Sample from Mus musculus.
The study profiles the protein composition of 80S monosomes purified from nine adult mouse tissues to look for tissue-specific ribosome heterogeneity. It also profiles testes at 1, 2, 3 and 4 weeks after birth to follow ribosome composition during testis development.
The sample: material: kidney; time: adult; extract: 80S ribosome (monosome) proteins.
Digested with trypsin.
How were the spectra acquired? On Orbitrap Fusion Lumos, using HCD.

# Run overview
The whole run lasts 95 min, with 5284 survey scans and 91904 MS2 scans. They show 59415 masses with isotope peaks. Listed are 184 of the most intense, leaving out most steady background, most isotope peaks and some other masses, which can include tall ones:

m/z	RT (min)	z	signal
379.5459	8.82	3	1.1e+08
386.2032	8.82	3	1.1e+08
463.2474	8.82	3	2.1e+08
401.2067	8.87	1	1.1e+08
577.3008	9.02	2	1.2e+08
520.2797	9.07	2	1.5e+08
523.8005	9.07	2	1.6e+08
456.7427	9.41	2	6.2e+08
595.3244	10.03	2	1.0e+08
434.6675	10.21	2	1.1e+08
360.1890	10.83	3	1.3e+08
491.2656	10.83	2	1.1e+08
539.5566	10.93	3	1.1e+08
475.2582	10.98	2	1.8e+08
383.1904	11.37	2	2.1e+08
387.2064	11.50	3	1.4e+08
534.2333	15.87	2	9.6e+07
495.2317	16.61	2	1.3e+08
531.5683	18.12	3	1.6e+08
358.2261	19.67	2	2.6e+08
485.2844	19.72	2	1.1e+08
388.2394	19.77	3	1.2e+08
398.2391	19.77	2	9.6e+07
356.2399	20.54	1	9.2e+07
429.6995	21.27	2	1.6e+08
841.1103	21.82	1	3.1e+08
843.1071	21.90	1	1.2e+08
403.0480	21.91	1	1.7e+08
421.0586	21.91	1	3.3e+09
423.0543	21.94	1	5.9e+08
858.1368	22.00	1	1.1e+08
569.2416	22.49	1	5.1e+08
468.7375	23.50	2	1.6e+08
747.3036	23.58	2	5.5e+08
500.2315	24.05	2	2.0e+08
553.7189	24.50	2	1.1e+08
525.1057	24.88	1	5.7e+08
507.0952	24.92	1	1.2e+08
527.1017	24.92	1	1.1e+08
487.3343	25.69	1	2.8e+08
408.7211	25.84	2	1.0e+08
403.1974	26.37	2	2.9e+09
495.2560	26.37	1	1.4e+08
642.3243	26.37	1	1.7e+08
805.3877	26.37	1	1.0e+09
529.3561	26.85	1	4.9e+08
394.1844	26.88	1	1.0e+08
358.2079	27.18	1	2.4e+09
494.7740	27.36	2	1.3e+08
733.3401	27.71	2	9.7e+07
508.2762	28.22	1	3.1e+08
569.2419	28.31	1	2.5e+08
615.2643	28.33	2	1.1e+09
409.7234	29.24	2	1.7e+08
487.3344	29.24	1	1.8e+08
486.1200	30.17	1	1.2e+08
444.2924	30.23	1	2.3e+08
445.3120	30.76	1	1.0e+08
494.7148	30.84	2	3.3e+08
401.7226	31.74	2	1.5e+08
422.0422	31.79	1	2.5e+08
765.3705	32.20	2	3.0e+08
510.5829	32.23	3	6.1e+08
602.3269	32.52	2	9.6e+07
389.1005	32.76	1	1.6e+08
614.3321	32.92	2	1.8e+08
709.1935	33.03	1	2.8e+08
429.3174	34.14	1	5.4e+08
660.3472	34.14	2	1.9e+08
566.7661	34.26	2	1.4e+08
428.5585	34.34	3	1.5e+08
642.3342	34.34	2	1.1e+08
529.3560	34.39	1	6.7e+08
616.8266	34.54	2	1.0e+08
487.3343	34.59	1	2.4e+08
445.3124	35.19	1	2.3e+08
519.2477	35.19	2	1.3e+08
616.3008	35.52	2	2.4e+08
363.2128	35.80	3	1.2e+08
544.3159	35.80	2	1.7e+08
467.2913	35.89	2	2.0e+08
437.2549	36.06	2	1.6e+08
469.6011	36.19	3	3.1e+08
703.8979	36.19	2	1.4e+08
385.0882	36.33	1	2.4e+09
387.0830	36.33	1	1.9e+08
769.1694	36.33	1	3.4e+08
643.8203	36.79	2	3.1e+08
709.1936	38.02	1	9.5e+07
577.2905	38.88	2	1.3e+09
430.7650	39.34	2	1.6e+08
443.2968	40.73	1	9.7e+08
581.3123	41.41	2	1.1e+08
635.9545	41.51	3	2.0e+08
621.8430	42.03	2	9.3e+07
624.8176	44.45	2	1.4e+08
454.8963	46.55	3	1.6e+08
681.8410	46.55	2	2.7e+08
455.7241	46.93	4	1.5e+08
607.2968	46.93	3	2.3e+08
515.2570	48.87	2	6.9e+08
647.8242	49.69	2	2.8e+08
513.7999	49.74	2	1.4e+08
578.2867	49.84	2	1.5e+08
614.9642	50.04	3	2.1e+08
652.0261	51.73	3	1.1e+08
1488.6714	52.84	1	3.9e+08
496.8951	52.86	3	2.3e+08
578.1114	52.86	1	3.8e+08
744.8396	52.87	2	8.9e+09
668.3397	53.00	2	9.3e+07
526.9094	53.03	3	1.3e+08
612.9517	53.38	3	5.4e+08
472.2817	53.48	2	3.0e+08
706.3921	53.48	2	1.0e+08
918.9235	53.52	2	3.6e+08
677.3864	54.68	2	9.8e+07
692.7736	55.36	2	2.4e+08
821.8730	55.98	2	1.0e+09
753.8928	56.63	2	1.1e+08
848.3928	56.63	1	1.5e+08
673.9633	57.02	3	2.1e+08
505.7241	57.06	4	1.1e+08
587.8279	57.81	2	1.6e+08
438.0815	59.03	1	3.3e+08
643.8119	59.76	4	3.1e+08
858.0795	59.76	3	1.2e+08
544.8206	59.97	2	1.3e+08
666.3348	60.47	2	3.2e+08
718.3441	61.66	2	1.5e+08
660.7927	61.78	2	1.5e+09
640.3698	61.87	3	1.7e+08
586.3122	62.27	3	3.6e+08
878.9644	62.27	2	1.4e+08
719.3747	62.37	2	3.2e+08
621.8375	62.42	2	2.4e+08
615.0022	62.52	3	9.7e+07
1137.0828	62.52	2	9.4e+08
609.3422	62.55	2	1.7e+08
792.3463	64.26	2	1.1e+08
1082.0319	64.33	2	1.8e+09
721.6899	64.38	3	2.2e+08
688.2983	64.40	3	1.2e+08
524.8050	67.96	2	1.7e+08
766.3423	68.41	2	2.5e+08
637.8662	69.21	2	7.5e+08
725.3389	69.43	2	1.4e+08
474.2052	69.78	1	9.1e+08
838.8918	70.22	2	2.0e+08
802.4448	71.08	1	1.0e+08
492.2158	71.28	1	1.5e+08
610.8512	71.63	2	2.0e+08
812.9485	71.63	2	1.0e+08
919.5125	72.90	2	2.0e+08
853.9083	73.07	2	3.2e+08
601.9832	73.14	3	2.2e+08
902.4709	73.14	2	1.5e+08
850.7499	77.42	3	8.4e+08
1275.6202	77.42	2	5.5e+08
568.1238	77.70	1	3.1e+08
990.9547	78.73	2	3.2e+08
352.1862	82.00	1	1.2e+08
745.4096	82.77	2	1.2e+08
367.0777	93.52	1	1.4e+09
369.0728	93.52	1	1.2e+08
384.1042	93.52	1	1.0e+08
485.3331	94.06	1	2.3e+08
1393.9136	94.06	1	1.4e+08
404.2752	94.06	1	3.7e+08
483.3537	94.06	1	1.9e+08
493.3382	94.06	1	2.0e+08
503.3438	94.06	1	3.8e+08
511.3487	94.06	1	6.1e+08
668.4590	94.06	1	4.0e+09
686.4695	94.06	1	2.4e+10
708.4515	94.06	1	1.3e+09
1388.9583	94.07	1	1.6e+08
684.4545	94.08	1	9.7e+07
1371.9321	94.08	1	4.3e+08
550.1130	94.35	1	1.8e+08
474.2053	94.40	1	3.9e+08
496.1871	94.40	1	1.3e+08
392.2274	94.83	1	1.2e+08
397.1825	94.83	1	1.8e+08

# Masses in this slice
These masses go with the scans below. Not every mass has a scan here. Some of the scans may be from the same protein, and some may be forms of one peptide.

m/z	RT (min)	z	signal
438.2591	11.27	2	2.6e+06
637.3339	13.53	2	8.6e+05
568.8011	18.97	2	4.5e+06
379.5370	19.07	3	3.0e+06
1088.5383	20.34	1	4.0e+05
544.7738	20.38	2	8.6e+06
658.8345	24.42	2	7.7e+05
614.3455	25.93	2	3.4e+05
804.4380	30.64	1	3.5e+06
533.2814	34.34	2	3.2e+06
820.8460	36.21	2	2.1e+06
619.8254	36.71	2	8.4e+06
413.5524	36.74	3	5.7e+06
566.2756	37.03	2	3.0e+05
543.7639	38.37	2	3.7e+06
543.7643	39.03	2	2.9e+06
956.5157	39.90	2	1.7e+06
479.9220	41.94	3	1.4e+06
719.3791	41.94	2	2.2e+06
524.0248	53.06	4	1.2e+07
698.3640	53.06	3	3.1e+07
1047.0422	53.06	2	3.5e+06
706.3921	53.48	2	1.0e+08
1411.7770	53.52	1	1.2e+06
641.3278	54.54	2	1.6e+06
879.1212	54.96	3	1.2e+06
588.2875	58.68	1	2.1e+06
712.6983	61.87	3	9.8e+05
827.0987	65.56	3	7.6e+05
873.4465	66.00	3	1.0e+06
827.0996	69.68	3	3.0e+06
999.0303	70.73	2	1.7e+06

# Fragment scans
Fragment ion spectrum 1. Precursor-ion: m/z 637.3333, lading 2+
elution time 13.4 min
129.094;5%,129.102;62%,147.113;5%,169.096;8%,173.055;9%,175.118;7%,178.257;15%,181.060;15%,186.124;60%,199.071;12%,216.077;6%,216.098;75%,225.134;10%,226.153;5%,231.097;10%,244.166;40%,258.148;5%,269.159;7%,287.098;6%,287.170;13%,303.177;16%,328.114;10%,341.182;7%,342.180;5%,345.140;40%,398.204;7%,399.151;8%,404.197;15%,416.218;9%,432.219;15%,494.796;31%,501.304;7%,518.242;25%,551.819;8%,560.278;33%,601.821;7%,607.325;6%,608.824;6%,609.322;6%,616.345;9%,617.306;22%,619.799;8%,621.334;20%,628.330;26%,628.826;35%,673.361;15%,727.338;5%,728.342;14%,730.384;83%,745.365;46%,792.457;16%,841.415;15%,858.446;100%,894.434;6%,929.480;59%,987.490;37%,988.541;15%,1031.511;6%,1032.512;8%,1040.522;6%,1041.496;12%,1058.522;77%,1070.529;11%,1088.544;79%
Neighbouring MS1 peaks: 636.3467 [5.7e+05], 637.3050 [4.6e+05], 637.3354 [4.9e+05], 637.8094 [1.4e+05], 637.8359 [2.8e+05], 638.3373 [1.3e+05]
Ranking:
- GKTEIQVNC[+57.0215]PK: very high
From: Synaptophysin-like protein 1 (Sypl1, O09117)
Assigned peaks: y1-H2O 129.102, y1 147.113, b2-NH3 169.096, b2 186.124, y2-H2O 226.153, internal TE 231.097, y2 244.166, b3-H2O 269.159, b3 287.170, internal QVN 342.180, b4-H2O 398.204, y3 404.197, b4 416.218, y4 518.242, y10^2+ 608.824, y10^2+ isotope 609.322, y5 617.306, parent-H2O^2+ 628.330, parent-NH3^2+ 628.826, y6-NH3 728.342, y6 745.365, y7-NH3 841.415, y7 858.446, y8 987.490, y9-H2O 1070.529, y9 1088.544
Likely interfering peptide: SQEAQGLQEQR, 2+, precursor 637.31. Ions: y1 175.118, b2 216.098, y2 303.177, b3 345.140, y3 432.219, y4 560.278, y5 673.361, y6 730.384, y8 929.480, y9 1058.522

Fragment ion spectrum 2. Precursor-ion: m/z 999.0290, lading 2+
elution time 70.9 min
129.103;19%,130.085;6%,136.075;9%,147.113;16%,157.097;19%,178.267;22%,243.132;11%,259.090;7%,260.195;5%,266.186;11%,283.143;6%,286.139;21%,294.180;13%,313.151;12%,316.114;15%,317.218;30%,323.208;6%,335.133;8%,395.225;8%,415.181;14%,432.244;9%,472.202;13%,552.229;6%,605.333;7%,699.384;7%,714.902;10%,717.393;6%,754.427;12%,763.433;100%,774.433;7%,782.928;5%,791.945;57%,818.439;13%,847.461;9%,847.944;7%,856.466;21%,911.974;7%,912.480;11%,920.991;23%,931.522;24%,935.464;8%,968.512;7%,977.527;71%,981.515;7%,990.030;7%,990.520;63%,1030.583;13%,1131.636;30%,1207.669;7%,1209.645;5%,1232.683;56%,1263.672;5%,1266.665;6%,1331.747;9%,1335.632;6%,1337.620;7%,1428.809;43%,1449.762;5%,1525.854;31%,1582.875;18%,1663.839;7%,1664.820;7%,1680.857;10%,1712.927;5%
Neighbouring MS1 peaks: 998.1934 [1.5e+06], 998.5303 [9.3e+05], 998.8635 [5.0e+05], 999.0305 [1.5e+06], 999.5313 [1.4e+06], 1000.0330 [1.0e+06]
Ranking:
- [+43.0058]-LEEGPPVTTVLTREDGLK: high
From: Pyruvate dehydrogenase E1 component subunit alpha, somatic form, mitochondrial (Pdha1, P35486)
Assigned peaks: a1 129.103, y1-NH3 130.085, y1 147.113, b1 157.097, internal EE 259.090, y2 260.195, b2 286.139, internal PPV 294.180, internal EEG 316.114, y3 317.218, b3 415.181, y4 432.244, b4 472.202, y6-H2O 699.384, y13^2+ 714.902, y6 717.393, y14-H2O^2+ 754.427, y14^2+ 763.433, y15-H2O^2+ 782.928, y15^2+ 791.945, y7 818.439, y16-H2O^2+ 847.461, y16-NH3^2+ 847.944, y16^2+ 856.466, y17-H2O^2+ 911.974, y17-NH3^2+ 912.480, y17^2+ 920.991, y8 931.522, parent-H2O^2+ 990.030, parent-NH3^2+ 990.520, y9 1030.583, y10 1131.636, y11 1232.683, y12 1331.747, y13 1428.809, y14 1525.854, y15 1582.875, b15-NH3 1663.839, b15 1680.857

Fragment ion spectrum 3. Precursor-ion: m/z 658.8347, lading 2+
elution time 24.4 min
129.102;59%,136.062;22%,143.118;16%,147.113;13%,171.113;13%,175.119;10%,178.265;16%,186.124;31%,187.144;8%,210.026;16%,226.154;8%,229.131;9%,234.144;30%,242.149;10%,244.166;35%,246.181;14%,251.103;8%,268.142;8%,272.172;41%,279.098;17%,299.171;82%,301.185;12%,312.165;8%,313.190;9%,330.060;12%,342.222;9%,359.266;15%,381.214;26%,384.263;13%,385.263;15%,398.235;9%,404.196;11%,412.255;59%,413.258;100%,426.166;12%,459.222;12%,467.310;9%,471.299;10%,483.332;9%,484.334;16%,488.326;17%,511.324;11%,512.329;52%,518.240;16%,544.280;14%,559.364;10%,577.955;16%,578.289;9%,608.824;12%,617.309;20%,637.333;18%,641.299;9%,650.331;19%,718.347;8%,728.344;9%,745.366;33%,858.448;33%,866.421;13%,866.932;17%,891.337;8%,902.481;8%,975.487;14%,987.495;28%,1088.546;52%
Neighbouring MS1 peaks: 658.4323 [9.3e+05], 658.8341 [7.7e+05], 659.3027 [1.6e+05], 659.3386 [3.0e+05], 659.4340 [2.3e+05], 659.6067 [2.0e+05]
Compared with scan 1, this peptide measures about 43.00 Da heavier. Recurring here: that scan's y3, y4, y5, y6, y7, y8, y9 and y10^2+. Shifted by that mass: scan 1's b2 to 229.131, b4 to 459.222.
Ranking:
- [+43.0058]-GKTEIQVNC[+57.0215]PK: low
- GK[+43.0058]TEIQVNC[+57.0215]PK: very low
From: Synaptophysin-like protein 1 (Sypl1, O09117)
Assigned peaks for the leading candidate: y1-H2O 129.102, y1 147.113, y2-H2O 226.154, b2 229.131, y2 244.166, b3-H2O 312.165, y3 404.196, b4 459.222, y4 518.240, y10^2+ 608.824, y5 617.309, parent-NH3^2+ 650.331, y6-NH3 728.344, y6 745.366, y7 858.448, y8 987.495, y9 1088.546

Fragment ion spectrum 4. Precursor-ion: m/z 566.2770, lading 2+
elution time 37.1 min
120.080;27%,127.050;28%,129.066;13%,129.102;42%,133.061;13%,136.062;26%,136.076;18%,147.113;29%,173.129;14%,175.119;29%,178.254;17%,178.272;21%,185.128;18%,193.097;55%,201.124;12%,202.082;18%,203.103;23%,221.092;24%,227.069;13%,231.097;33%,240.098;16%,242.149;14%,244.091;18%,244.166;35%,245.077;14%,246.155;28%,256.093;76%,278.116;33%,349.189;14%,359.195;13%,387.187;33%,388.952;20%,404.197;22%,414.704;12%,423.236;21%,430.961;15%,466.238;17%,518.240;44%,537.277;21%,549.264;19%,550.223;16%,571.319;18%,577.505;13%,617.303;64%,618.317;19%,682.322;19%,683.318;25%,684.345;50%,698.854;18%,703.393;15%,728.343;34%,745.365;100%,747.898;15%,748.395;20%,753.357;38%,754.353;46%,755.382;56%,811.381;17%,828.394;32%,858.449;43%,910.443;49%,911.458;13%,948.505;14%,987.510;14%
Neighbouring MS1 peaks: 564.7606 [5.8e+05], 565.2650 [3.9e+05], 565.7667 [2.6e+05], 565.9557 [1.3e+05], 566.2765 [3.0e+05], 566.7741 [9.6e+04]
Against scan 1, the neutral mass is about 142.11 Da lighter. The peaks in common include scan 1's y1, y2, y3, y4, y5, y6 and y7.
Ranking:
- [+43.0058]-TEIQVNC[+57.0215]PK: high
From: Synaptophysin-like protein 1 (Sypl1, O09117)
Assigned peaks: y1-H2O 129.102, y1 147.113, y2 244.166, b2-H2O 256.093, a3 359.195, b3 387.187, y3 404.197, y4 518.240, y5 617.303, y6 745.365, y7 858.449

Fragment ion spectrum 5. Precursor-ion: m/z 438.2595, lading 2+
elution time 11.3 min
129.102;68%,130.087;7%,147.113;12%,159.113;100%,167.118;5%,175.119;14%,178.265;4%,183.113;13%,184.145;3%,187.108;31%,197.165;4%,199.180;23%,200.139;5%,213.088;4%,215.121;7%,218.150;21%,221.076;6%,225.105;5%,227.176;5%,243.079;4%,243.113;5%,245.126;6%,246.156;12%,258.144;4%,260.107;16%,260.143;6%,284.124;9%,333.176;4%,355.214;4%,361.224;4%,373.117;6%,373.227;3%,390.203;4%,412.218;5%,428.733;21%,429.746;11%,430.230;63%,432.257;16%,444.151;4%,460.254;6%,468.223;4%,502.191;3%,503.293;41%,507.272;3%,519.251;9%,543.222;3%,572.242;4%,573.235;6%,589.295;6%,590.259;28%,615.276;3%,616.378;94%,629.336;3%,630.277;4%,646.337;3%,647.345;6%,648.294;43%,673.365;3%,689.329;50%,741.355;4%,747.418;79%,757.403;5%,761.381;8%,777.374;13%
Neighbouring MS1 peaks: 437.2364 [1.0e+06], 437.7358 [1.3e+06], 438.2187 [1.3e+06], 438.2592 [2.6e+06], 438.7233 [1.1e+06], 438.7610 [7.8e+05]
Ranking:
- KMLAAVSR: very high
From: Pyruvate dehydrogenase E1 component subunit alpha, somatic form, mitochondrial (Pdha1, P35486)
Assigned peaks: y1 175.119, b2-NH3 243.113, y2-NH3 245.126, internal AVS 258.144, b2 260.143, b3-H2O 355.214, b3 373.227, parent-NH3^2+ 429.746, y4 432.257, y5 503.293, y6 616.378, y7 747.418

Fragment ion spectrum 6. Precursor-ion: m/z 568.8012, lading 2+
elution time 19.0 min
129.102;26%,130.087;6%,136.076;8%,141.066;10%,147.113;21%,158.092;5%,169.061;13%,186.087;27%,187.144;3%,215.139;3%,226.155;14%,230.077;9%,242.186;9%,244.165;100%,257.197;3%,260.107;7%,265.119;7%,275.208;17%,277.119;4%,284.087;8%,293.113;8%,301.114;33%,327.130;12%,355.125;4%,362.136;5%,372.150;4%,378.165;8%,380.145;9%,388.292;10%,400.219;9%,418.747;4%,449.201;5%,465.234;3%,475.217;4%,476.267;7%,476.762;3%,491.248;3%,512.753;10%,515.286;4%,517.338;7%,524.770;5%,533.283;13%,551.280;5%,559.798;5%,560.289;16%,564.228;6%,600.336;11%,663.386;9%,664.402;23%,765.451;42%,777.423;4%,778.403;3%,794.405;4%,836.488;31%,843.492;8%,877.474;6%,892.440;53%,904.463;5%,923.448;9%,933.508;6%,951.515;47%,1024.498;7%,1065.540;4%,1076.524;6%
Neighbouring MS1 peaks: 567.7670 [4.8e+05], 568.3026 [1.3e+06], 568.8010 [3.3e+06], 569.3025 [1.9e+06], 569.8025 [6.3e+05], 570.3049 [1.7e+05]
Ranking:
- ANDATFEIKK: very high
From: Pyruvate dehydrogenase E1 component subunit alpha, somatic form, mitochondrial (Pdha1, P35486)
Assigned peaks: y1-H2O 129.102, y1-NH3 130.087, y1 147.113, a2 158.092, b2-NH3 169.061, b2 186.087, internal ND 230.077, internal IK 242.186, y2-H2O 257.197, y2 275.208, internal FE 277.119, b3-NH3 284.087, b3 301.114, b4-NH3 355.125, b4 372.150, internal TFE 378.165, y3 388.292, y7^2+ 418.747, internal ATFE 449.201, internal TFEI 491.248, y4 517.338, y9-NH3^2+ 524.770, y9^2+ 533.283, parent-H2O^2+ 559.798, parent-NH3^2+ 560.289, y5 664.402, y6 765.451, y7 836.488, y8-H2O 933.508, y8 951.515

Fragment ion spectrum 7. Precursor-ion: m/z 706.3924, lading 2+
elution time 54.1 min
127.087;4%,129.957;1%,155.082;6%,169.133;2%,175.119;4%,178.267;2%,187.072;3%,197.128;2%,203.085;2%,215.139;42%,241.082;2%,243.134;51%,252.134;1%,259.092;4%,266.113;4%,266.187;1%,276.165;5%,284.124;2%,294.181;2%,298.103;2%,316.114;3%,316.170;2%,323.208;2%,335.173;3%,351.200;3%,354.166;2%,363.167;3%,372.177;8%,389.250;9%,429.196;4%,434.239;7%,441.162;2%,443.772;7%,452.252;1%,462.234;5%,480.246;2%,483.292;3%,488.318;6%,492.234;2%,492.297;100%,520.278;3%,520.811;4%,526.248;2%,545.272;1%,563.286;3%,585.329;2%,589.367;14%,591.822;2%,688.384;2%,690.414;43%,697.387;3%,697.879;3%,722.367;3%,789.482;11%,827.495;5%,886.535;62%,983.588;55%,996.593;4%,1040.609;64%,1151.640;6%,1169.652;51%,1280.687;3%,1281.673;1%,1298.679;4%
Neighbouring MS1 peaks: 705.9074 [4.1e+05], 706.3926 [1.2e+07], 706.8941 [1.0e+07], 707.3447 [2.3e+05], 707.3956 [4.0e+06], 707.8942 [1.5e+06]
Ranking:
- LEEGPPVTTVLTR: very high
From: Pyruvate dehydrogenase E1 component subunit alpha, somatic form, mitochondrial (Pdha1, P35486)
Assigned peaks: internal GP-CO 127.087, internal GP 155.082, internal PV-CO 169.133, y1 175.119, internal EG 187.072, internal PV 197.128, a2 215.139, internal EE-H2O 241.082, b2 243.134, internal GPP 252.134, internal EE 259.092, internal EGP-H2O 266.113, y2 276.165, internal EGP 284.124, internal PPV 294.181, internal EEG-H2O 298.103, internal EEG 316.114, internal GPPV 351.200, b3-H2O 354.166, b3 372.177, y3 389.250, b4 429.196, y8^2+ 443.772, y9-H2O^2+ 483.292, y4 488.318, y9^2+ 492.297, y10^2+ 520.811, b5 526.248, y11^2+ 585.329, y5 589.367, y6 690.414, parent-H2O^2+ 697.387, parent-NH3^2+ 697.879, b7 722.367, y7 789.482, y8 886.535, y9 983.588, y10 1040.609, y11-H2O 1151.640, y11 1169.652, y12-H2O 1280.687, y12-NH3 1281.673

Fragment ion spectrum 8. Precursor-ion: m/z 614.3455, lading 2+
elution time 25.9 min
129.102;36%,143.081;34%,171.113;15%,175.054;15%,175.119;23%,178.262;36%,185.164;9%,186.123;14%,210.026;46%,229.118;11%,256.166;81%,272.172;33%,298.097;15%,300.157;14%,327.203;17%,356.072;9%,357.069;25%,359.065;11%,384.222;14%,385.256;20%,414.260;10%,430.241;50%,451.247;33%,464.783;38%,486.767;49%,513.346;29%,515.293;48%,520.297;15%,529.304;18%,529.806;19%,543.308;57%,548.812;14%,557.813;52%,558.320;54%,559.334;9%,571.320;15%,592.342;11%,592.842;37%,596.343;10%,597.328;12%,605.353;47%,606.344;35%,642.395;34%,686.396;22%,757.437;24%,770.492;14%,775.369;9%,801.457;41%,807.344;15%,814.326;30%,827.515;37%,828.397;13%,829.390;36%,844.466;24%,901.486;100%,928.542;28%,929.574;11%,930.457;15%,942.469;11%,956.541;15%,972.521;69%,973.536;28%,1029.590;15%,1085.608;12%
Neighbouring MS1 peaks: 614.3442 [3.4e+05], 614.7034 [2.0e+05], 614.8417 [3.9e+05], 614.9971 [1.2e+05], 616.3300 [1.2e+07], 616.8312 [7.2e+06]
Ranking:
- [+43.0058]-VLAGSAQKPASR: high
From: Pyruvate dehydrogenase E1 component subunit alpha, somatic form, mitochondrial (Pdha1, P35486)
Assigned peaks: b1 143.081, y1 175.119, b2 256.166, b3 327.203, b4 384.222, y4 430.241, y9^2+ 451.247, y10^2+ 486.767, y11^2+ 543.308, y6 686.396, y7 757.437, y8 844.466, y9 901.486, y10 972.521, y11 1085.608

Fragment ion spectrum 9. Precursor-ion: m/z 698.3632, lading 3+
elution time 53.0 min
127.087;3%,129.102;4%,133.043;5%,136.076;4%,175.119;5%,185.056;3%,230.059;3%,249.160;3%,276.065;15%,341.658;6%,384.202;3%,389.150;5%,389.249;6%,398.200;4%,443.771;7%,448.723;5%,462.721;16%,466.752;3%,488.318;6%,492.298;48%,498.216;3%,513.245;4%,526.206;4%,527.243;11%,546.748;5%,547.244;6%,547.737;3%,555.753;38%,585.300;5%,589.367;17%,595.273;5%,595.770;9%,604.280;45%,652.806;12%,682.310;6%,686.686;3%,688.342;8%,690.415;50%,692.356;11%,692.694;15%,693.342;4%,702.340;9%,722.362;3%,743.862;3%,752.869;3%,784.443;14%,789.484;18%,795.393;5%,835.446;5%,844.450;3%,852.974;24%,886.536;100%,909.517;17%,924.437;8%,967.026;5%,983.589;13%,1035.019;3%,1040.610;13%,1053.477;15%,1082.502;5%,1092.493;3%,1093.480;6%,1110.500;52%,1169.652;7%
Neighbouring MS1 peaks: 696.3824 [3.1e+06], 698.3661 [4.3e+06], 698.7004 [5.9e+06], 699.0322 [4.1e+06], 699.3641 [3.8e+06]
Relative to scan 7, this peptide measures about 681.30 Da heavier. Shared peaks include that scan's y6, y7, y8, y8^2+, y9, y9^2+, y10 and y11. Shifted by that mass: scan 7's b2 to 924.437 (b7 here), b3 to 1053.477 (b8 here), b4 to 1110.500 (b9 here).
Ranking:
- C[+57.0215]DLHRLEEGPPVTTVLTR: very high
From: Pyruvate dehydrogenase E1 component subunit alpha, somatic form, mitochondrial (Pdha1, P35486)
Assigned peaks: a1 133.043, y1 175.119, b2 276.065, b5^2+ 341.658, b3 389.150, y3 389.249, b6^2+ 398.200, y8^2+ 443.771, b7^2+ 462.721, y4 488.318, y9^2+ 492.298, a4 498.216, b4 526.206, b8^2+ 527.243, b9-H2O^2+ 546.748, b9-NH3^2+ 547.244, b9^2+ 555.753, y5 589.367, b10-H2O^2+ 595.273, b10-NH3^2+ 595.770, b10^2+ 604.280, b11^2+ 652.806, b5 682.310, y6 690.415, parent-H2O^3+ 692.356, parent-NH3^3+ 692.694, b12^2+ 702.340, b13-H2O^2+ 743.862, b13^2+ 752.869, y14^2+ 784.443, y7 789.484, b6 795.393, y15^2+ 852.974, y8 886.536, y16^2+ 909.517, b7 924.437, y17^2+ 967.026, y9 983.589, y10 1040.610, b8 1053.477, a9 1082.502, b9-H2O 1092.493, b9-NH3 1093.480, b9 1110.500, y11 1169.652

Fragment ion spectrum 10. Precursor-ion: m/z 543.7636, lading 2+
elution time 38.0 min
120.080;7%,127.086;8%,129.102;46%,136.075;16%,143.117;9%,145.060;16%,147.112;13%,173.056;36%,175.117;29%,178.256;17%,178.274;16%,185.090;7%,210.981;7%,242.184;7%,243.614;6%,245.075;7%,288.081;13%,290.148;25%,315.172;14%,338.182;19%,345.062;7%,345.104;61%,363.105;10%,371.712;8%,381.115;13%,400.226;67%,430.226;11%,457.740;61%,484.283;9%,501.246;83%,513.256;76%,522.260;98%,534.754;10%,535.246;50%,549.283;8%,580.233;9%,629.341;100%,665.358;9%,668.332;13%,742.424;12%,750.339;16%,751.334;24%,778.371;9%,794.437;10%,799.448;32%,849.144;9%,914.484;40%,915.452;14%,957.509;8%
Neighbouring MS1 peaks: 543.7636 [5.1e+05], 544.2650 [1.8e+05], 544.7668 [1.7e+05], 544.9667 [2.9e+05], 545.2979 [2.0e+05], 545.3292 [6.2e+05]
Ranking:
- [+43.0058]-EDGLKYYR: high
From: Pyruvate dehydrogenase E1 component subunit alpha, somatic form, mitochondrial (Pdha1, P35486)
Assigned peaks: immonium Y 136.075, a1 145.060, b1 173.056, y1 175.117, internal LK 242.184, b2 288.081, y4^2+ 315.172, y2 338.182, b3 345.104, y5^2+ 371.712, y6^2+ 400.226, y7^2+ 457.740, y3 501.246, parent-H2O^2+ 534.754, parent-NH3^2+ 535.246, y4 629.341, y5 742.424, y6 799.448

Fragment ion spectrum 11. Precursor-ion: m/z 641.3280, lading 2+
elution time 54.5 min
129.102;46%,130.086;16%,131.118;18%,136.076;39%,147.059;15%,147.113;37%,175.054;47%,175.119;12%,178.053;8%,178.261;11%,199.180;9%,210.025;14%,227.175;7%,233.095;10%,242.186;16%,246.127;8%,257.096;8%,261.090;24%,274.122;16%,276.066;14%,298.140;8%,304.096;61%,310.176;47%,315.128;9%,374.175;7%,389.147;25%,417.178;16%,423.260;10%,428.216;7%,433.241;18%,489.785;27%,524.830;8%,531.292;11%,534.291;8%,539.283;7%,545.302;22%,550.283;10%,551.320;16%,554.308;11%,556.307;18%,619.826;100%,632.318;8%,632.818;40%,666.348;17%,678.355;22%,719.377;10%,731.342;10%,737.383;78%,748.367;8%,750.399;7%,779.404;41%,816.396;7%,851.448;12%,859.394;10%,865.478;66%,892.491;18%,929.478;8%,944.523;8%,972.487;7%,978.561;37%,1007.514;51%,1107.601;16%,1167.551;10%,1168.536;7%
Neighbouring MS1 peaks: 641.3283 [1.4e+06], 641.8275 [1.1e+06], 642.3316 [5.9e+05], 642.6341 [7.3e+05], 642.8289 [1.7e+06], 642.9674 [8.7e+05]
Ranking:
- [+43.0058]-MELKADQLYK: high
From: Pyruvate dehydrogenase E1 component subunit alpha, somatic form, mitochondrial (Pdha1, P35486) (or a close relative)
Assigned peaks: y1-H2O 129.102, y1-NH3 130.086, immonium Y 136.076, a1 147.059, y1 147.113, b1 175.054, internal LK 242.186, b2 304.096, y2 310.176, internal ADQ 315.128, b3 417.178, y3 423.260, internal ADQL 428.216, y7^2+ 433.241, y8^2+ 489.785, y4-NH3 534.291, y9-H2O^2+ 545.302, y4 551.320, y9^2+ 554.308, parent-H2O^2+ 632.318, parent-NH3^2+ 632.818, y5 666.348, y6-H2O 719.377, b6 731.342, y6 737.383, b7 859.394, y7 865.478, b8 972.487, y8 978.561, y9 1107.601

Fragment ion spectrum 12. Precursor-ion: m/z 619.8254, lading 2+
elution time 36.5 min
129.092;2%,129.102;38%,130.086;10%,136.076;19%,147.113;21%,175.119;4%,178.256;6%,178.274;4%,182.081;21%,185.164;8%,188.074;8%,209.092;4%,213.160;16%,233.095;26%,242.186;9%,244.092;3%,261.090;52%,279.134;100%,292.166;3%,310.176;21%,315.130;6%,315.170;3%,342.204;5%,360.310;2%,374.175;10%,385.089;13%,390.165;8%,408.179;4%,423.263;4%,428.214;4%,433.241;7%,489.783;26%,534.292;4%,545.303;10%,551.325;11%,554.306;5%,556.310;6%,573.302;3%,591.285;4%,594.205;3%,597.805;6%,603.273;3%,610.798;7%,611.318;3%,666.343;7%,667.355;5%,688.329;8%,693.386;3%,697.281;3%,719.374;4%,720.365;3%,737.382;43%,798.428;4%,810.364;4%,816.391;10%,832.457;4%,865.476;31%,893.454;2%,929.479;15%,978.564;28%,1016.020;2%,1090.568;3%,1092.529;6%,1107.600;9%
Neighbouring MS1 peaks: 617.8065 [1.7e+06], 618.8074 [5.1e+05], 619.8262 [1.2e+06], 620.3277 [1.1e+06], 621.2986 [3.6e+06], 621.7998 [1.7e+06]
Against scan 11, the neutral mass is about 43.01 Da lighter. The peaks in common include that scan's y5, y6, y7, y7^2+, y8, y8^2+, y9 and y9^2+. Shifted by that mass: scan 11's b2 to 261.090, b3 to 374.175, b6 to 688.329, b7 to 816.391, b8 to 929.479.
Ranking:
- MELKADQLYK: very high
From: Pyruvate dehydrogenase E1 component subunit alpha, somatic form, mitochondrial (Pdha1, P35486) (or a close relative)
Assigned peaks: y1-H2O 129.102, y1-NH3 130.086, immonium Y 136.076, y1 147.113, a2 233.095, internal LK 242.186, internal DQ 244.092, b2 261.090, y2-H2O 292.166, y2 310.176, internal ADQ 315.130, b3 374.175, y3 423.263, internal ADQL 428.214, y7^2+ 433.241, y8^2+ 489.783, y4-NH3 534.292, y9-H2O^2+ 545.303, y4 551.325, y9^2+ 554.306, b5 573.302, parent-NH3^2+ 611.318, y5 666.343, b6 688.329, y6-H2O 719.374, y6 737.382, b7 816.391, y7 865.476, b8 929.479, y8 978.564, y9-NH3 1090.568, b9 1092.529, y9 1107.600

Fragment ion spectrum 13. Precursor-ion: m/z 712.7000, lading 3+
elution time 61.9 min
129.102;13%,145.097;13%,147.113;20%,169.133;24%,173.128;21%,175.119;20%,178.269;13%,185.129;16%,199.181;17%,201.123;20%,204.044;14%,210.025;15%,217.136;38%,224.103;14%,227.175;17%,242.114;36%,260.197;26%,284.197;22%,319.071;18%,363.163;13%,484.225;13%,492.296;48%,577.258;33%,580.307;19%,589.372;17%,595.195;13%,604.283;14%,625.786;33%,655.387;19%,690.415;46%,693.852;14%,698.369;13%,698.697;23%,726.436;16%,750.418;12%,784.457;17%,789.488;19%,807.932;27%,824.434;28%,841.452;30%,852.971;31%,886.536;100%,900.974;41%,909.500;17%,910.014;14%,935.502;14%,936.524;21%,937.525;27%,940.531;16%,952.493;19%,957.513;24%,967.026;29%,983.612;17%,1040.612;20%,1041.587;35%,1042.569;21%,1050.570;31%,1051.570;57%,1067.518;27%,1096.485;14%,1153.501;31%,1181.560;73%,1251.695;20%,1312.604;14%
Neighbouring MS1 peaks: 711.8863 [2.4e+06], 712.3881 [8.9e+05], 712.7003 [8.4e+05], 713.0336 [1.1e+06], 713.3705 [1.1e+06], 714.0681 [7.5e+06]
Compared with scan 9, the neutral mass is about 43.01 Da heavier. Shared peaks include scan 9's y7, y8, y9^2+, y10, y14^2+, y15^2+, y16^2+ and y17^2+. Moved by the same mass, divided by the ion's charge: scan 9's b2 to 319.071, b5^2+ to 363.163, b7^2+ to 484.225, b8 to 1096.485, b9 to 1153.501.
Ranking:
- [+43.0058]-C[+57.0215]DLHRLEEGPPVTTVLTR: high
From: Pyruvate dehydrogenase E1 component subunit alpha, somatic form, mitochondrial (Pdha1, P35486)
Assigned peaks: y1 175.119, b1 204.044, b2 319.071, b5^2+ 363.163, b7^2+ 484.225, y9^2+ 492.296, b9^2+ 577.258, y5 589.372, b10^2+ 625.786, y6 690.415, y14^2+ 784.457, y7 789.488, y15^2+ 852.971, y8 886.536, y16^2+ 909.500, y17^2+ 967.026, y10 1040.612, b8 1096.485, b9 1153.501

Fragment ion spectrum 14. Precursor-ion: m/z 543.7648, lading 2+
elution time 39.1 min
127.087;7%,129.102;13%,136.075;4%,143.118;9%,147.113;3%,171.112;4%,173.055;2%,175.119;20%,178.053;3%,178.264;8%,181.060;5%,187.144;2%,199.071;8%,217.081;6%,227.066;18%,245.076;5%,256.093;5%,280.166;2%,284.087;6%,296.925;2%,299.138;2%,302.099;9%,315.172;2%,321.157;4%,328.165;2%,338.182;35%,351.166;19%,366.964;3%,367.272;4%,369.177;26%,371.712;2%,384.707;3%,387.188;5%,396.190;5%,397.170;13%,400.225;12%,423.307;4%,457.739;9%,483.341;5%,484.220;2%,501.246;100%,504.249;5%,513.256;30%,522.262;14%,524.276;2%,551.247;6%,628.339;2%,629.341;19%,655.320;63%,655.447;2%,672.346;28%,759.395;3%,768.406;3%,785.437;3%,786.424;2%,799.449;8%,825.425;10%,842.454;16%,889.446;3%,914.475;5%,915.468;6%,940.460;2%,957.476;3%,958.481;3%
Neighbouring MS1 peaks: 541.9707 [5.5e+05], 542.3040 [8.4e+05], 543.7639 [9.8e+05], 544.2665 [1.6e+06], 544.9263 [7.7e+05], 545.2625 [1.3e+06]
The same precursor as scan 10. A modification may sit on another residue here, which would move the fragments between the two sites. Shared peaks include that scan's y1, y2 and y3.
Ranking:
- EDGLK[+43.0058]YYR: high
From: Pyruvate dehydrogenase E1 component subunit alpha, somatic form, mitochondrial (Pdha1, P35486)
Assigned peaks: immonium Y 136.075, internal GL-CO 143.118, internal GL 171.112, internal DG 173.055, y1 175.119, a2 217.081, b2-H2O 227.066, b2 245.076, b3-H2O 284.087, b3 302.099, y2-NH3 321.157, y4-NH3^2+ 328.165, y2 338.182, y5-NH3^2+ 384.707, b4-H2O 397.170, y3-NH3 484.220, y3 501.246, y4-NH3 655.320, y4 672.346, y5-NH3 768.406, y5 785.437, y6-NH3 825.425, y6 842.454, y7-NH3 940.460, y7 957.476, y7 isotope 958.481

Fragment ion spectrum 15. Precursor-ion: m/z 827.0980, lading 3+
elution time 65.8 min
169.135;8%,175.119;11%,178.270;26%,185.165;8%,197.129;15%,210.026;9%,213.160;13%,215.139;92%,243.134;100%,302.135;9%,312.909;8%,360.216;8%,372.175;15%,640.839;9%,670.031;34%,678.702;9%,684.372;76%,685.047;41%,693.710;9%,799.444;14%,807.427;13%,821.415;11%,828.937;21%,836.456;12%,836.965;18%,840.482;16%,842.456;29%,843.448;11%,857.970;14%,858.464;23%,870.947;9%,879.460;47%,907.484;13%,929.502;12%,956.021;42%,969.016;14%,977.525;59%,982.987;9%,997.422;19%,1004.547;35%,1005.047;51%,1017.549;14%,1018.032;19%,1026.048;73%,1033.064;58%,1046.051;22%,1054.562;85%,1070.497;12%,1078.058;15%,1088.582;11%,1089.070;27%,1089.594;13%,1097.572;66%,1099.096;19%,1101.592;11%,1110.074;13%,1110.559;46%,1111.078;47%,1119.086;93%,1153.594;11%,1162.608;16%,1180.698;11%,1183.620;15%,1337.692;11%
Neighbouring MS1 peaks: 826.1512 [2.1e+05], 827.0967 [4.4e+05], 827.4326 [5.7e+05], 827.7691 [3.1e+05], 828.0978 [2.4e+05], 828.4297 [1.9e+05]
Ranking: none found

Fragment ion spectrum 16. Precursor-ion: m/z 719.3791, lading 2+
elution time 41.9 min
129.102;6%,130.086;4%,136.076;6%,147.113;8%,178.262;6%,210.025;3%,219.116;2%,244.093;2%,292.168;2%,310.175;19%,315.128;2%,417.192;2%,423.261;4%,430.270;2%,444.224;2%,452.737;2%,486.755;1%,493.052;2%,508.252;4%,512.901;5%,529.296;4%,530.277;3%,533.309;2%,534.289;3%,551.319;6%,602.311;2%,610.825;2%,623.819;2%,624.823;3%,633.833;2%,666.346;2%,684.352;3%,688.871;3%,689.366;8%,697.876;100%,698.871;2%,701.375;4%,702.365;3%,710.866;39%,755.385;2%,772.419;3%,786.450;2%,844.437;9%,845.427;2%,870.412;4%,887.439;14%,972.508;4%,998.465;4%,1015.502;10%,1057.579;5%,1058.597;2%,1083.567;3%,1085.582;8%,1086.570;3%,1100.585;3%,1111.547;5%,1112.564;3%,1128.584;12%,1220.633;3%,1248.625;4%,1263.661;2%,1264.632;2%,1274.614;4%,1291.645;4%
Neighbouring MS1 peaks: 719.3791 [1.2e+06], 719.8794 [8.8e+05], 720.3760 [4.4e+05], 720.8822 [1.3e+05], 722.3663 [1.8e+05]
Against scan 11, the neutral mass is about 156.10 Da heavier. The peaks in common include scan 11's y1, y2, y3, y4 and y5. Moved by the same mass: scan 11's b6 to 887.439 (b7 here), b7 to 1015.502 (b8 here), b8 to 1128.584 (b9 here).
Ranking:
- RMELK[+43.0058]ADQLYK: high
From: Pyruvate dehydrogenase E1 component subunit alpha, somatic form, mitochondrial (Pdha1, P35486) (or a close relative)
Assigned peaks: y1-H2O 129.102, y1-NH3 130.086, immonium Y 136.076, y1 147.113, internal DQ 244.093, y2-H2O 292.168, y2 310.175, internal ADQ 315.128, b3 417.192, y3 423.261, b7^2+ 444.224, b8^2+ 508.252, b4 530.277, y4-H2O 533.309, y4-NH3 534.289, y4 551.319, y5 666.346, b5-NH3 684.352, b5 701.375, parent-NH3^2+ 710.866, b6-NH3 755.385, b6 772.419, b7-NH3 870.412, b7 887.439, b8-NH3 998.465, b8 1015.502, a9 1100.585, b9-NH3 1111.547, b9 1128.584, y10-NH3 1264.632, b10-NH3 1274.614, b10 1291.645

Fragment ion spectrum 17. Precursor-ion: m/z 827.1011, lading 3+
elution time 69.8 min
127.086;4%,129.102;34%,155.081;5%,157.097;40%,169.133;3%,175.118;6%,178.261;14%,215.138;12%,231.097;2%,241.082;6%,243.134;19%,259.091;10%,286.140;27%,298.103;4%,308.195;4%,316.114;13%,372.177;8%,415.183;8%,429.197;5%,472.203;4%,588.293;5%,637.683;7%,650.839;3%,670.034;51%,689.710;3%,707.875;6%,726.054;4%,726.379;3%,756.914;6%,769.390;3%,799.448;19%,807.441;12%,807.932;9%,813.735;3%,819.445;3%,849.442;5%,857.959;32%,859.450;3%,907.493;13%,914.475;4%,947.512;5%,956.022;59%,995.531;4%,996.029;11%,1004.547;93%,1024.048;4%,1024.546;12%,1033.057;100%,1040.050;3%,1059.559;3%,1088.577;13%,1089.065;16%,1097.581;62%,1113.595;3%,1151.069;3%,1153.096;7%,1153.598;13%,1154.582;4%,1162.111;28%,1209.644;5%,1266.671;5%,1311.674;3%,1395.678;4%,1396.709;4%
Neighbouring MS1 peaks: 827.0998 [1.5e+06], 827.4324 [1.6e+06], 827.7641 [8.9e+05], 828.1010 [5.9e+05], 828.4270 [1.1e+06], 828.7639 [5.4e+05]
Against scan 2, this peptide measures about 482.24 Da heavier. Shared peaks include that scan's b1, b2, b3 and b4. Moved by the same mass, divided by the ion's charge: scan 2's y3 to 799.448 (y6 here), y4 to 914.475 (y7 here), y13^2+ to 956.022 (y16^2+ here), y14^2+ to 1004.547 (y17^2+ here), y15^2+ to 1033.057 (y18^2+ here).
Ranking:
- [+43.0058]-LEEGPPVTTVLTREDGLKYYR: high
From: Pyruvate dehydrogenase E1 component subunit alpha, somatic form, mitochondrial (Pdha1, P35486)
Assigned peaks: internal GP-CO 127.086, a1 129.102, internal GP 155.081, b1 157.097, y1 175.118, internal LT 215.138, internal EE-CO 231.097, internal EE-H2O 241.082, internal EE 259.091, b2 286.140, internal EEG-H2O 298.103, internal EEG 316.114, b3 415.183, b4 472.203, y10^2+ 650.839, y12^2+ 756.914, y6 799.448, y13^2+ 807.441, y14-NH3^2+ 849.442, y14^2+ 857.959, y15^2+ 907.493, y7 914.475, y16-NH3^2+ 947.512, y16^2+ 956.022, y17-H2O^2+ 995.531, y17-NH3^2+ 996.029, y17^2+ 1004.547, y18-H2O^2+ 1024.048, y18-NH3^2+ 1024.546, y18^2+ 1033.057, y19-H2O^2+ 1088.577, y19-NH3^2+ 1089.065, y19^2+ 1097.581, b20^2+ 1153.096, y20-NH3^2+ 1153.598, y20^2+ 1162.111, y11-NH3 1396.709

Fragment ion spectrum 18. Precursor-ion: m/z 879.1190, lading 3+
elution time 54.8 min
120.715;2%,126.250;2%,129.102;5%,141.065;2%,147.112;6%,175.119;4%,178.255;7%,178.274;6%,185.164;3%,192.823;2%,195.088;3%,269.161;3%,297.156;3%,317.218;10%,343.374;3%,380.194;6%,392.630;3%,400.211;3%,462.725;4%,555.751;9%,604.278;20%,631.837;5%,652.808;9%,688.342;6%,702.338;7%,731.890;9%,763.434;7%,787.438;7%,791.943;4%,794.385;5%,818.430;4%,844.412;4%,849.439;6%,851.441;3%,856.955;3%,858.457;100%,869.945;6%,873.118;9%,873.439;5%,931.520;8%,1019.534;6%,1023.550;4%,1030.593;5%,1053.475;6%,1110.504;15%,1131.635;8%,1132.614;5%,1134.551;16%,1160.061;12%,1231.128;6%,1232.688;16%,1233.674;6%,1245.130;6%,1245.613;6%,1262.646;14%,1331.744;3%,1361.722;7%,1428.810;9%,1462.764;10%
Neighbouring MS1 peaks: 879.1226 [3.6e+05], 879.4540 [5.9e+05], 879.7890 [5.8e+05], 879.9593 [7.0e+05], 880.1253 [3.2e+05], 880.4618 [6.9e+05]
Compared with scan 9, the neutral mass is about 542.27 Da heavier. Recurring here: scan 9's b7^2+, b8, b9, b9^2+, b10^2+, b11^2+ and b12^2+. Moved by the same mass: scan 9's y3 to 931.520 (y8 here), y4 to 1030.593 (y9 here), y5 to 1131.635 (y10 here), y6 to 1232.688 (y11 here), y7 to 1331.744 (y12 here).
Ranking:
- C[+57.0215]DLHRLEEGPPVTTVLTREDGLK: very high
From: Pyruvate dehydrogenase E1 component subunit alpha, somatic form, mitochondrial (Pdha1, P35486)
Assigned peaks: y1-H2O 129.102, y1 147.112, y3 317.218, b7^2+ 462.725, b9^2+ 555.751, b10^2+ 604.278, b11^2+ 652.808, b12^2+ 702.338, y14^2+ 763.434, y21^3+ 787.438, y15^2+ 791.943, b14-H2O^2+ 794.385, y7 818.430, b15-NH3^2+ 844.412, parent-H2O^3+ 873.118, parent-NH3^3+ 873.439, y8 931.520, y9 1030.593, b8 1053.475, b9 1110.504, y10 1131.635, b20^2+ 1160.061, y11 1232.688, b22^2+ 1245.130, y12 1331.744, y13 1428.810

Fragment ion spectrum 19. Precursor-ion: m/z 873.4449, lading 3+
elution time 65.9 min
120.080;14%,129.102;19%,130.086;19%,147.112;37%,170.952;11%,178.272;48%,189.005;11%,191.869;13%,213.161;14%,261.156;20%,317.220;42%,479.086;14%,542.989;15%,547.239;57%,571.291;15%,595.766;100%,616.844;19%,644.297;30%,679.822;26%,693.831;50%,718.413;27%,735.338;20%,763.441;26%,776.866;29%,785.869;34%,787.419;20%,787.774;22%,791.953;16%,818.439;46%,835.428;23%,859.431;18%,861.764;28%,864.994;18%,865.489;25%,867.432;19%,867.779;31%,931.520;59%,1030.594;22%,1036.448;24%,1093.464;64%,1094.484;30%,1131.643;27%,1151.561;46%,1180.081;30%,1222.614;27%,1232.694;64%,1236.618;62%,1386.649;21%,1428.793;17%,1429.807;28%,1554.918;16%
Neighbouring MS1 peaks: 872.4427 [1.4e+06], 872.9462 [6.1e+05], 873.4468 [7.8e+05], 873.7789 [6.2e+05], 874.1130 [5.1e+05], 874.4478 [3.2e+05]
Relative to scan 18, this peptide measures about 17.02 Da lighter. Shared peaks include scan 18's y7, y8, y9, y10, y11, y13, y14^2+ and y15^2+. Moved by the same mass, divided by the ion's charge: scan 18's b8 to 1036.448, b9 to 1093.464, b9^2+ to 547.239, b10^2+ to 595.766, b11^2+ to 644.297.
Ranking:
- C[+39.9949]DLHRLEEGPPVTTVLTREDGLK: low
From: Pyruvate dehydrogenase E1 component subunit alpha, somatic form, mitochondrial (Pdha1, P35486), if the peptide is right
Assigned peaks: y1-H2O 129.102, y1-NH3 130.086, y1 147.112, internal VL 213.161, y3 317.220, b9^2+ 547.239, b10^2+ 595.766, y11^2+ 616.844, b11^2+ 644.297, b12^2+ 693.831, b13-H2O^2+ 735.338, y14^2+ 763.441, b14-H2O^2+ 785.869, y15^2+ 791.953, y7 818.439, parent-H2O^3+ 867.432, parent-NH3^3+ 867.779, y8 931.520, y9 1030.594, b8 1036.448, b9 1093.464, y10 1131.643, b20^2+ 1151.561, b21^2+ 1180.081, y11 1232.694, b22^2+ 1236.618, b12 1386.649, y13 1428.793, y13 isotope 1429.807

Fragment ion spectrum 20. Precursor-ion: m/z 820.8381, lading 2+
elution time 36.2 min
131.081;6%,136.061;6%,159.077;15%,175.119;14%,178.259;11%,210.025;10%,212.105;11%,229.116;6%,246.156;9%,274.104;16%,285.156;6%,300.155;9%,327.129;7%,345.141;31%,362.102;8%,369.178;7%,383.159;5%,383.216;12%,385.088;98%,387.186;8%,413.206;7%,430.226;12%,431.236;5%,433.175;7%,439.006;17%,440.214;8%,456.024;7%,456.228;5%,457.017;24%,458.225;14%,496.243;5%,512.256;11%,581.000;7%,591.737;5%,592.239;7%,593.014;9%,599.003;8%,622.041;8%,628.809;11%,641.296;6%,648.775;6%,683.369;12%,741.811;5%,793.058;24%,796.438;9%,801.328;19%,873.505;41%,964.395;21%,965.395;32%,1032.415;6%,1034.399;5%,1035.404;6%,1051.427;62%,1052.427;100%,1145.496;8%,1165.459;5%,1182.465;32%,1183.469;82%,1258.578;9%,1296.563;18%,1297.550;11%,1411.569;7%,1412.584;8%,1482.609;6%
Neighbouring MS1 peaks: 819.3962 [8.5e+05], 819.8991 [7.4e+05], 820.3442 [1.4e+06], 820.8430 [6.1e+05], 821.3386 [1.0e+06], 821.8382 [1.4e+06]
Ranking: none found

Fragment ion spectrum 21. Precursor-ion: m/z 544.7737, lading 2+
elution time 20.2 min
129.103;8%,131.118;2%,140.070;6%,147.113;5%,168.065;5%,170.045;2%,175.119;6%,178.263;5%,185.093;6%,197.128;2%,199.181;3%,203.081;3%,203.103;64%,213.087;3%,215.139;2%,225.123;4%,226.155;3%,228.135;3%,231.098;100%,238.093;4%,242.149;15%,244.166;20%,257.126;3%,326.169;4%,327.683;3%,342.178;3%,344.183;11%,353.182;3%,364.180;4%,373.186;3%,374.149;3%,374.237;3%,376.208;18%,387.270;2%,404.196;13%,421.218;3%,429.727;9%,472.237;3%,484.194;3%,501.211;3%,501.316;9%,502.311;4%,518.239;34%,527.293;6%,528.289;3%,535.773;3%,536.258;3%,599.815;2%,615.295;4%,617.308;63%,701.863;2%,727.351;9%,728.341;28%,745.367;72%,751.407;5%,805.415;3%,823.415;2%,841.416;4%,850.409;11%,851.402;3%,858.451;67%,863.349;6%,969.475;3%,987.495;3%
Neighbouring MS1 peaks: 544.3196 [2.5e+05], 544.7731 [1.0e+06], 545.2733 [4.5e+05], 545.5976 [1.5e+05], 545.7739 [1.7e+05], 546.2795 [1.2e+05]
Compared with scan 4, the neutral mass is about 43.01 Da lighter. Recurring here: scan 4's y1, y2, y3, y4, y5, y6 and y7. Shifted by that mass: scan 4's b3 to 344.183.
Ranking:
- TEIQVNC[+57.0215]PK: very high
From: Synaptophysin-like protein 1 (Sypl1, O09117)
Assigned peaks: y1-H2O 129.103, y1 147.113, a2 203.103, b2-H2O 213.087, y2-H2O 226.155, internal QV 228.135, b2 231.098, internal IQ 242.149, y2 244.166, b3-H2O 326.169, internal QVN 342.178, b3 344.183, y6^2+ 373.186, internal VNC[+57.0215] 374.149, y3 404.196, y7-NH3^2+ 421.218, y7^2+ 429.727, b4 472.237, y4-NH3 501.211, y4 518.239, parent-H2O^2+ 535.773, parent-NH3^2+ 536.258, y5 617.308, y6-NH3 728.341, y6 745.367, y7-NH3 841.416, y7 858.451, y8-H2O 969.475, y8 987.495

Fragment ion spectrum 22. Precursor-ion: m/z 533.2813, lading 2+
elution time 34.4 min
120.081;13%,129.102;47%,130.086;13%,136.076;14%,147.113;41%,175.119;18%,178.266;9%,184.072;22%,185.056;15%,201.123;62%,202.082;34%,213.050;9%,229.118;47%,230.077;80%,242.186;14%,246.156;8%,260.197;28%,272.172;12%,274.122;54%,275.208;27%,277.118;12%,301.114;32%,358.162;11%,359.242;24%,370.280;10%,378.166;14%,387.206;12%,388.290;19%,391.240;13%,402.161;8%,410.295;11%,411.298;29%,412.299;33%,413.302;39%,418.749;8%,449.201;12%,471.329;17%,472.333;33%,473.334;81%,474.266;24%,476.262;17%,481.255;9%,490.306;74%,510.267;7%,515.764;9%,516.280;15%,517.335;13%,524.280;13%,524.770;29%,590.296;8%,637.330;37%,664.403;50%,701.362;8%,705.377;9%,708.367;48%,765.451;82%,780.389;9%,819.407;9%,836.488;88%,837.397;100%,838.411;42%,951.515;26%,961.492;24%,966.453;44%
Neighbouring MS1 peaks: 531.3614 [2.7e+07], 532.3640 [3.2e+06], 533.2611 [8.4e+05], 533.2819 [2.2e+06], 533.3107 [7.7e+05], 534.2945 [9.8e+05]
Against scan 6, this peptide measures about 71.04 Da lighter. Shared peaks include that scan's y2, y3, y4, y5, y6, y7, y7^2+ and y8. Shifted by that mass: scan 6's b3 to 230.077 (b2 here), b4 to 301.114 (b3 here).
Ranking:
- NDATFEIKK: very high
From: Pyruvate dehydrogenase E1 component subunit alpha, somatic form, mitochondrial (Pdha1, P35486)
Assigned peaks: immonium F 120.081, y1-H2O 129.102, y1-NH3 130.086, y1 147.113, a2 202.082, b2-NH3 213.050, b2 230.077, y2 275.208, b3 301.114, y3-H2O 370.280, internal TFE 378.166, y3 388.290, b4 402.161, y7^2+ 418.749, internal ATFE 449.201, y8^2+ 476.262, y4 517.335, parent-H2O^2+ 524.280, parent-NH3^2+ 524.770, y5 664.403, y6 765.451, y7 836.488, y8 951.515

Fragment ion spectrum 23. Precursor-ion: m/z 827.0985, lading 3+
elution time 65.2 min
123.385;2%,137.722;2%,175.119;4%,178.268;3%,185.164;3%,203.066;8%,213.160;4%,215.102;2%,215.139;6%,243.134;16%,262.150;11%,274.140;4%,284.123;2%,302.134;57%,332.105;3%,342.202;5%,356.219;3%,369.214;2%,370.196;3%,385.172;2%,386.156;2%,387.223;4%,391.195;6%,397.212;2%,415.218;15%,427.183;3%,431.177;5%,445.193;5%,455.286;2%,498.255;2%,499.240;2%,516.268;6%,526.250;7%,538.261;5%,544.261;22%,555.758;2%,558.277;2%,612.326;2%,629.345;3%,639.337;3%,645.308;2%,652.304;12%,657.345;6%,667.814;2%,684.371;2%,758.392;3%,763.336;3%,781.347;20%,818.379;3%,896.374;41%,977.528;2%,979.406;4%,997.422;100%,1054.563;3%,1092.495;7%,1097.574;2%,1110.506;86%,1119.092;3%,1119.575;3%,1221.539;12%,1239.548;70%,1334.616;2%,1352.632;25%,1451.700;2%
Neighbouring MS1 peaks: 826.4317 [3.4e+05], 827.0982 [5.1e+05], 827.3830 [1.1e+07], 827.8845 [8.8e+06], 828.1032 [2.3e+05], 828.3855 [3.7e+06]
Ranking: unknown

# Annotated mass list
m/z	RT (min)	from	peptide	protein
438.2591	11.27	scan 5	KMLAAVSR	Pdha1
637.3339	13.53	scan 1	GKTEIQVNC[+57.0215]PK	Sypl1
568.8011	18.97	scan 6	ANDATFEIKK	Pdha1
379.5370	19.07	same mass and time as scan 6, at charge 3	ANDATFEIKK	Pdha1
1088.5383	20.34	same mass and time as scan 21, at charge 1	TEIQVNC[+57.0215]PK	Sypl1
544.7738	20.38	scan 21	TEIQVNC[+57.0215]PK	Sypl1
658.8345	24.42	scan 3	[+43.0058]-GKTEIQVNC[+57.0215]PK (site uncertain)	Sypl1
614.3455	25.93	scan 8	[+43.0058]-VLAGSAQKPASR	Pdha1
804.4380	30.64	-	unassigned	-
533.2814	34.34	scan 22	NDATFEIKK	Pdha1
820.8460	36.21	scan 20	unassigned	-
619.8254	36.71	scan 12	MELKADQLYK	Pdha1 (or a close relative)
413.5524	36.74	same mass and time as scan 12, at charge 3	MELKADQLYK	Pdha1 (or a close relative)
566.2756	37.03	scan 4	[+43.0058]-TEIQVNC[+57.0215]PK	Sypl1
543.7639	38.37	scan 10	[+43.0058]-EDGLKYYR	Pdha1
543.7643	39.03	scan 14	EDGLK[+43.0058]YYR	Pdha1
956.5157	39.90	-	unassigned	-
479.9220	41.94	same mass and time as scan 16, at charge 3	RMELK[+43.0058]ADQLYK	Pdha1 (or a close relative)
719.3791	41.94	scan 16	RMELK[+43.0058]ADQLYK	Pdha1 (or a close relative)
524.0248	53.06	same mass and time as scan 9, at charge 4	C[+57.0215]DLHRLEEGPPVTTVLTR	Pdha1
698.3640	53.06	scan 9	C[+57.0215]DLHRLEEGPPVTTVLTR	Pdha1
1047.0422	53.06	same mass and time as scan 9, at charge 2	C[+57.0215]DLHRLEEGPPVTTVLTR	Pdha1
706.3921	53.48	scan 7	LEEGPPVTTVLTR	Pdha1
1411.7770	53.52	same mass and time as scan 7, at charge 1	LEEGPPVTTVLTR	Pdha1
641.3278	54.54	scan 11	[+43.0058]-MELKADQLYK	Pdha1 (or a close relative)
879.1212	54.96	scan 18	C[+57.0215]DLHRLEEGPPVTTVLTREDGLK	Pdha1
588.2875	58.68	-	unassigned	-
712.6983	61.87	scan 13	[+43.0058]-C[+57.0215]DLHRLEEGPPVTTVLTR	Pdha1
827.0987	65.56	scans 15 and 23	unassigned	-
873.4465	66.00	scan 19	C[+39.9949]DLHRLEEGPPVTTVLTREDGLK (uncertain)	Pdha1, if the peptide is right
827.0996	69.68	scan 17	[+43.0058]-LEEGPPVTTVLTREDGLKYYR	Pdha1
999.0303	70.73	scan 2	[+43.0058]-LEEGPPVTTVLTREDGLK	Pdha1

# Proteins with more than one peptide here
- Scans 1, 3, 4 and 21: 2 peptides of Synaptophysin-like protein 1 (Sypl1, O09117). These scans cover residues 56-66 of its 261 residues.
- Scans 2, 5, 6, 7, 8, 9, 10, 11, 12, 13, 14, 16, 17, 18 and 22: 12 peptides of Pyruvate dehydrogenase E1 component subunit alpha, somatic form, mitochondrial (Pdha1, P35486). These scans cover residues 3-22, 31-66 and 73-83 of its 390 residues. 2 of the peptides could also come from a close relative. Scan 19 may belong here too.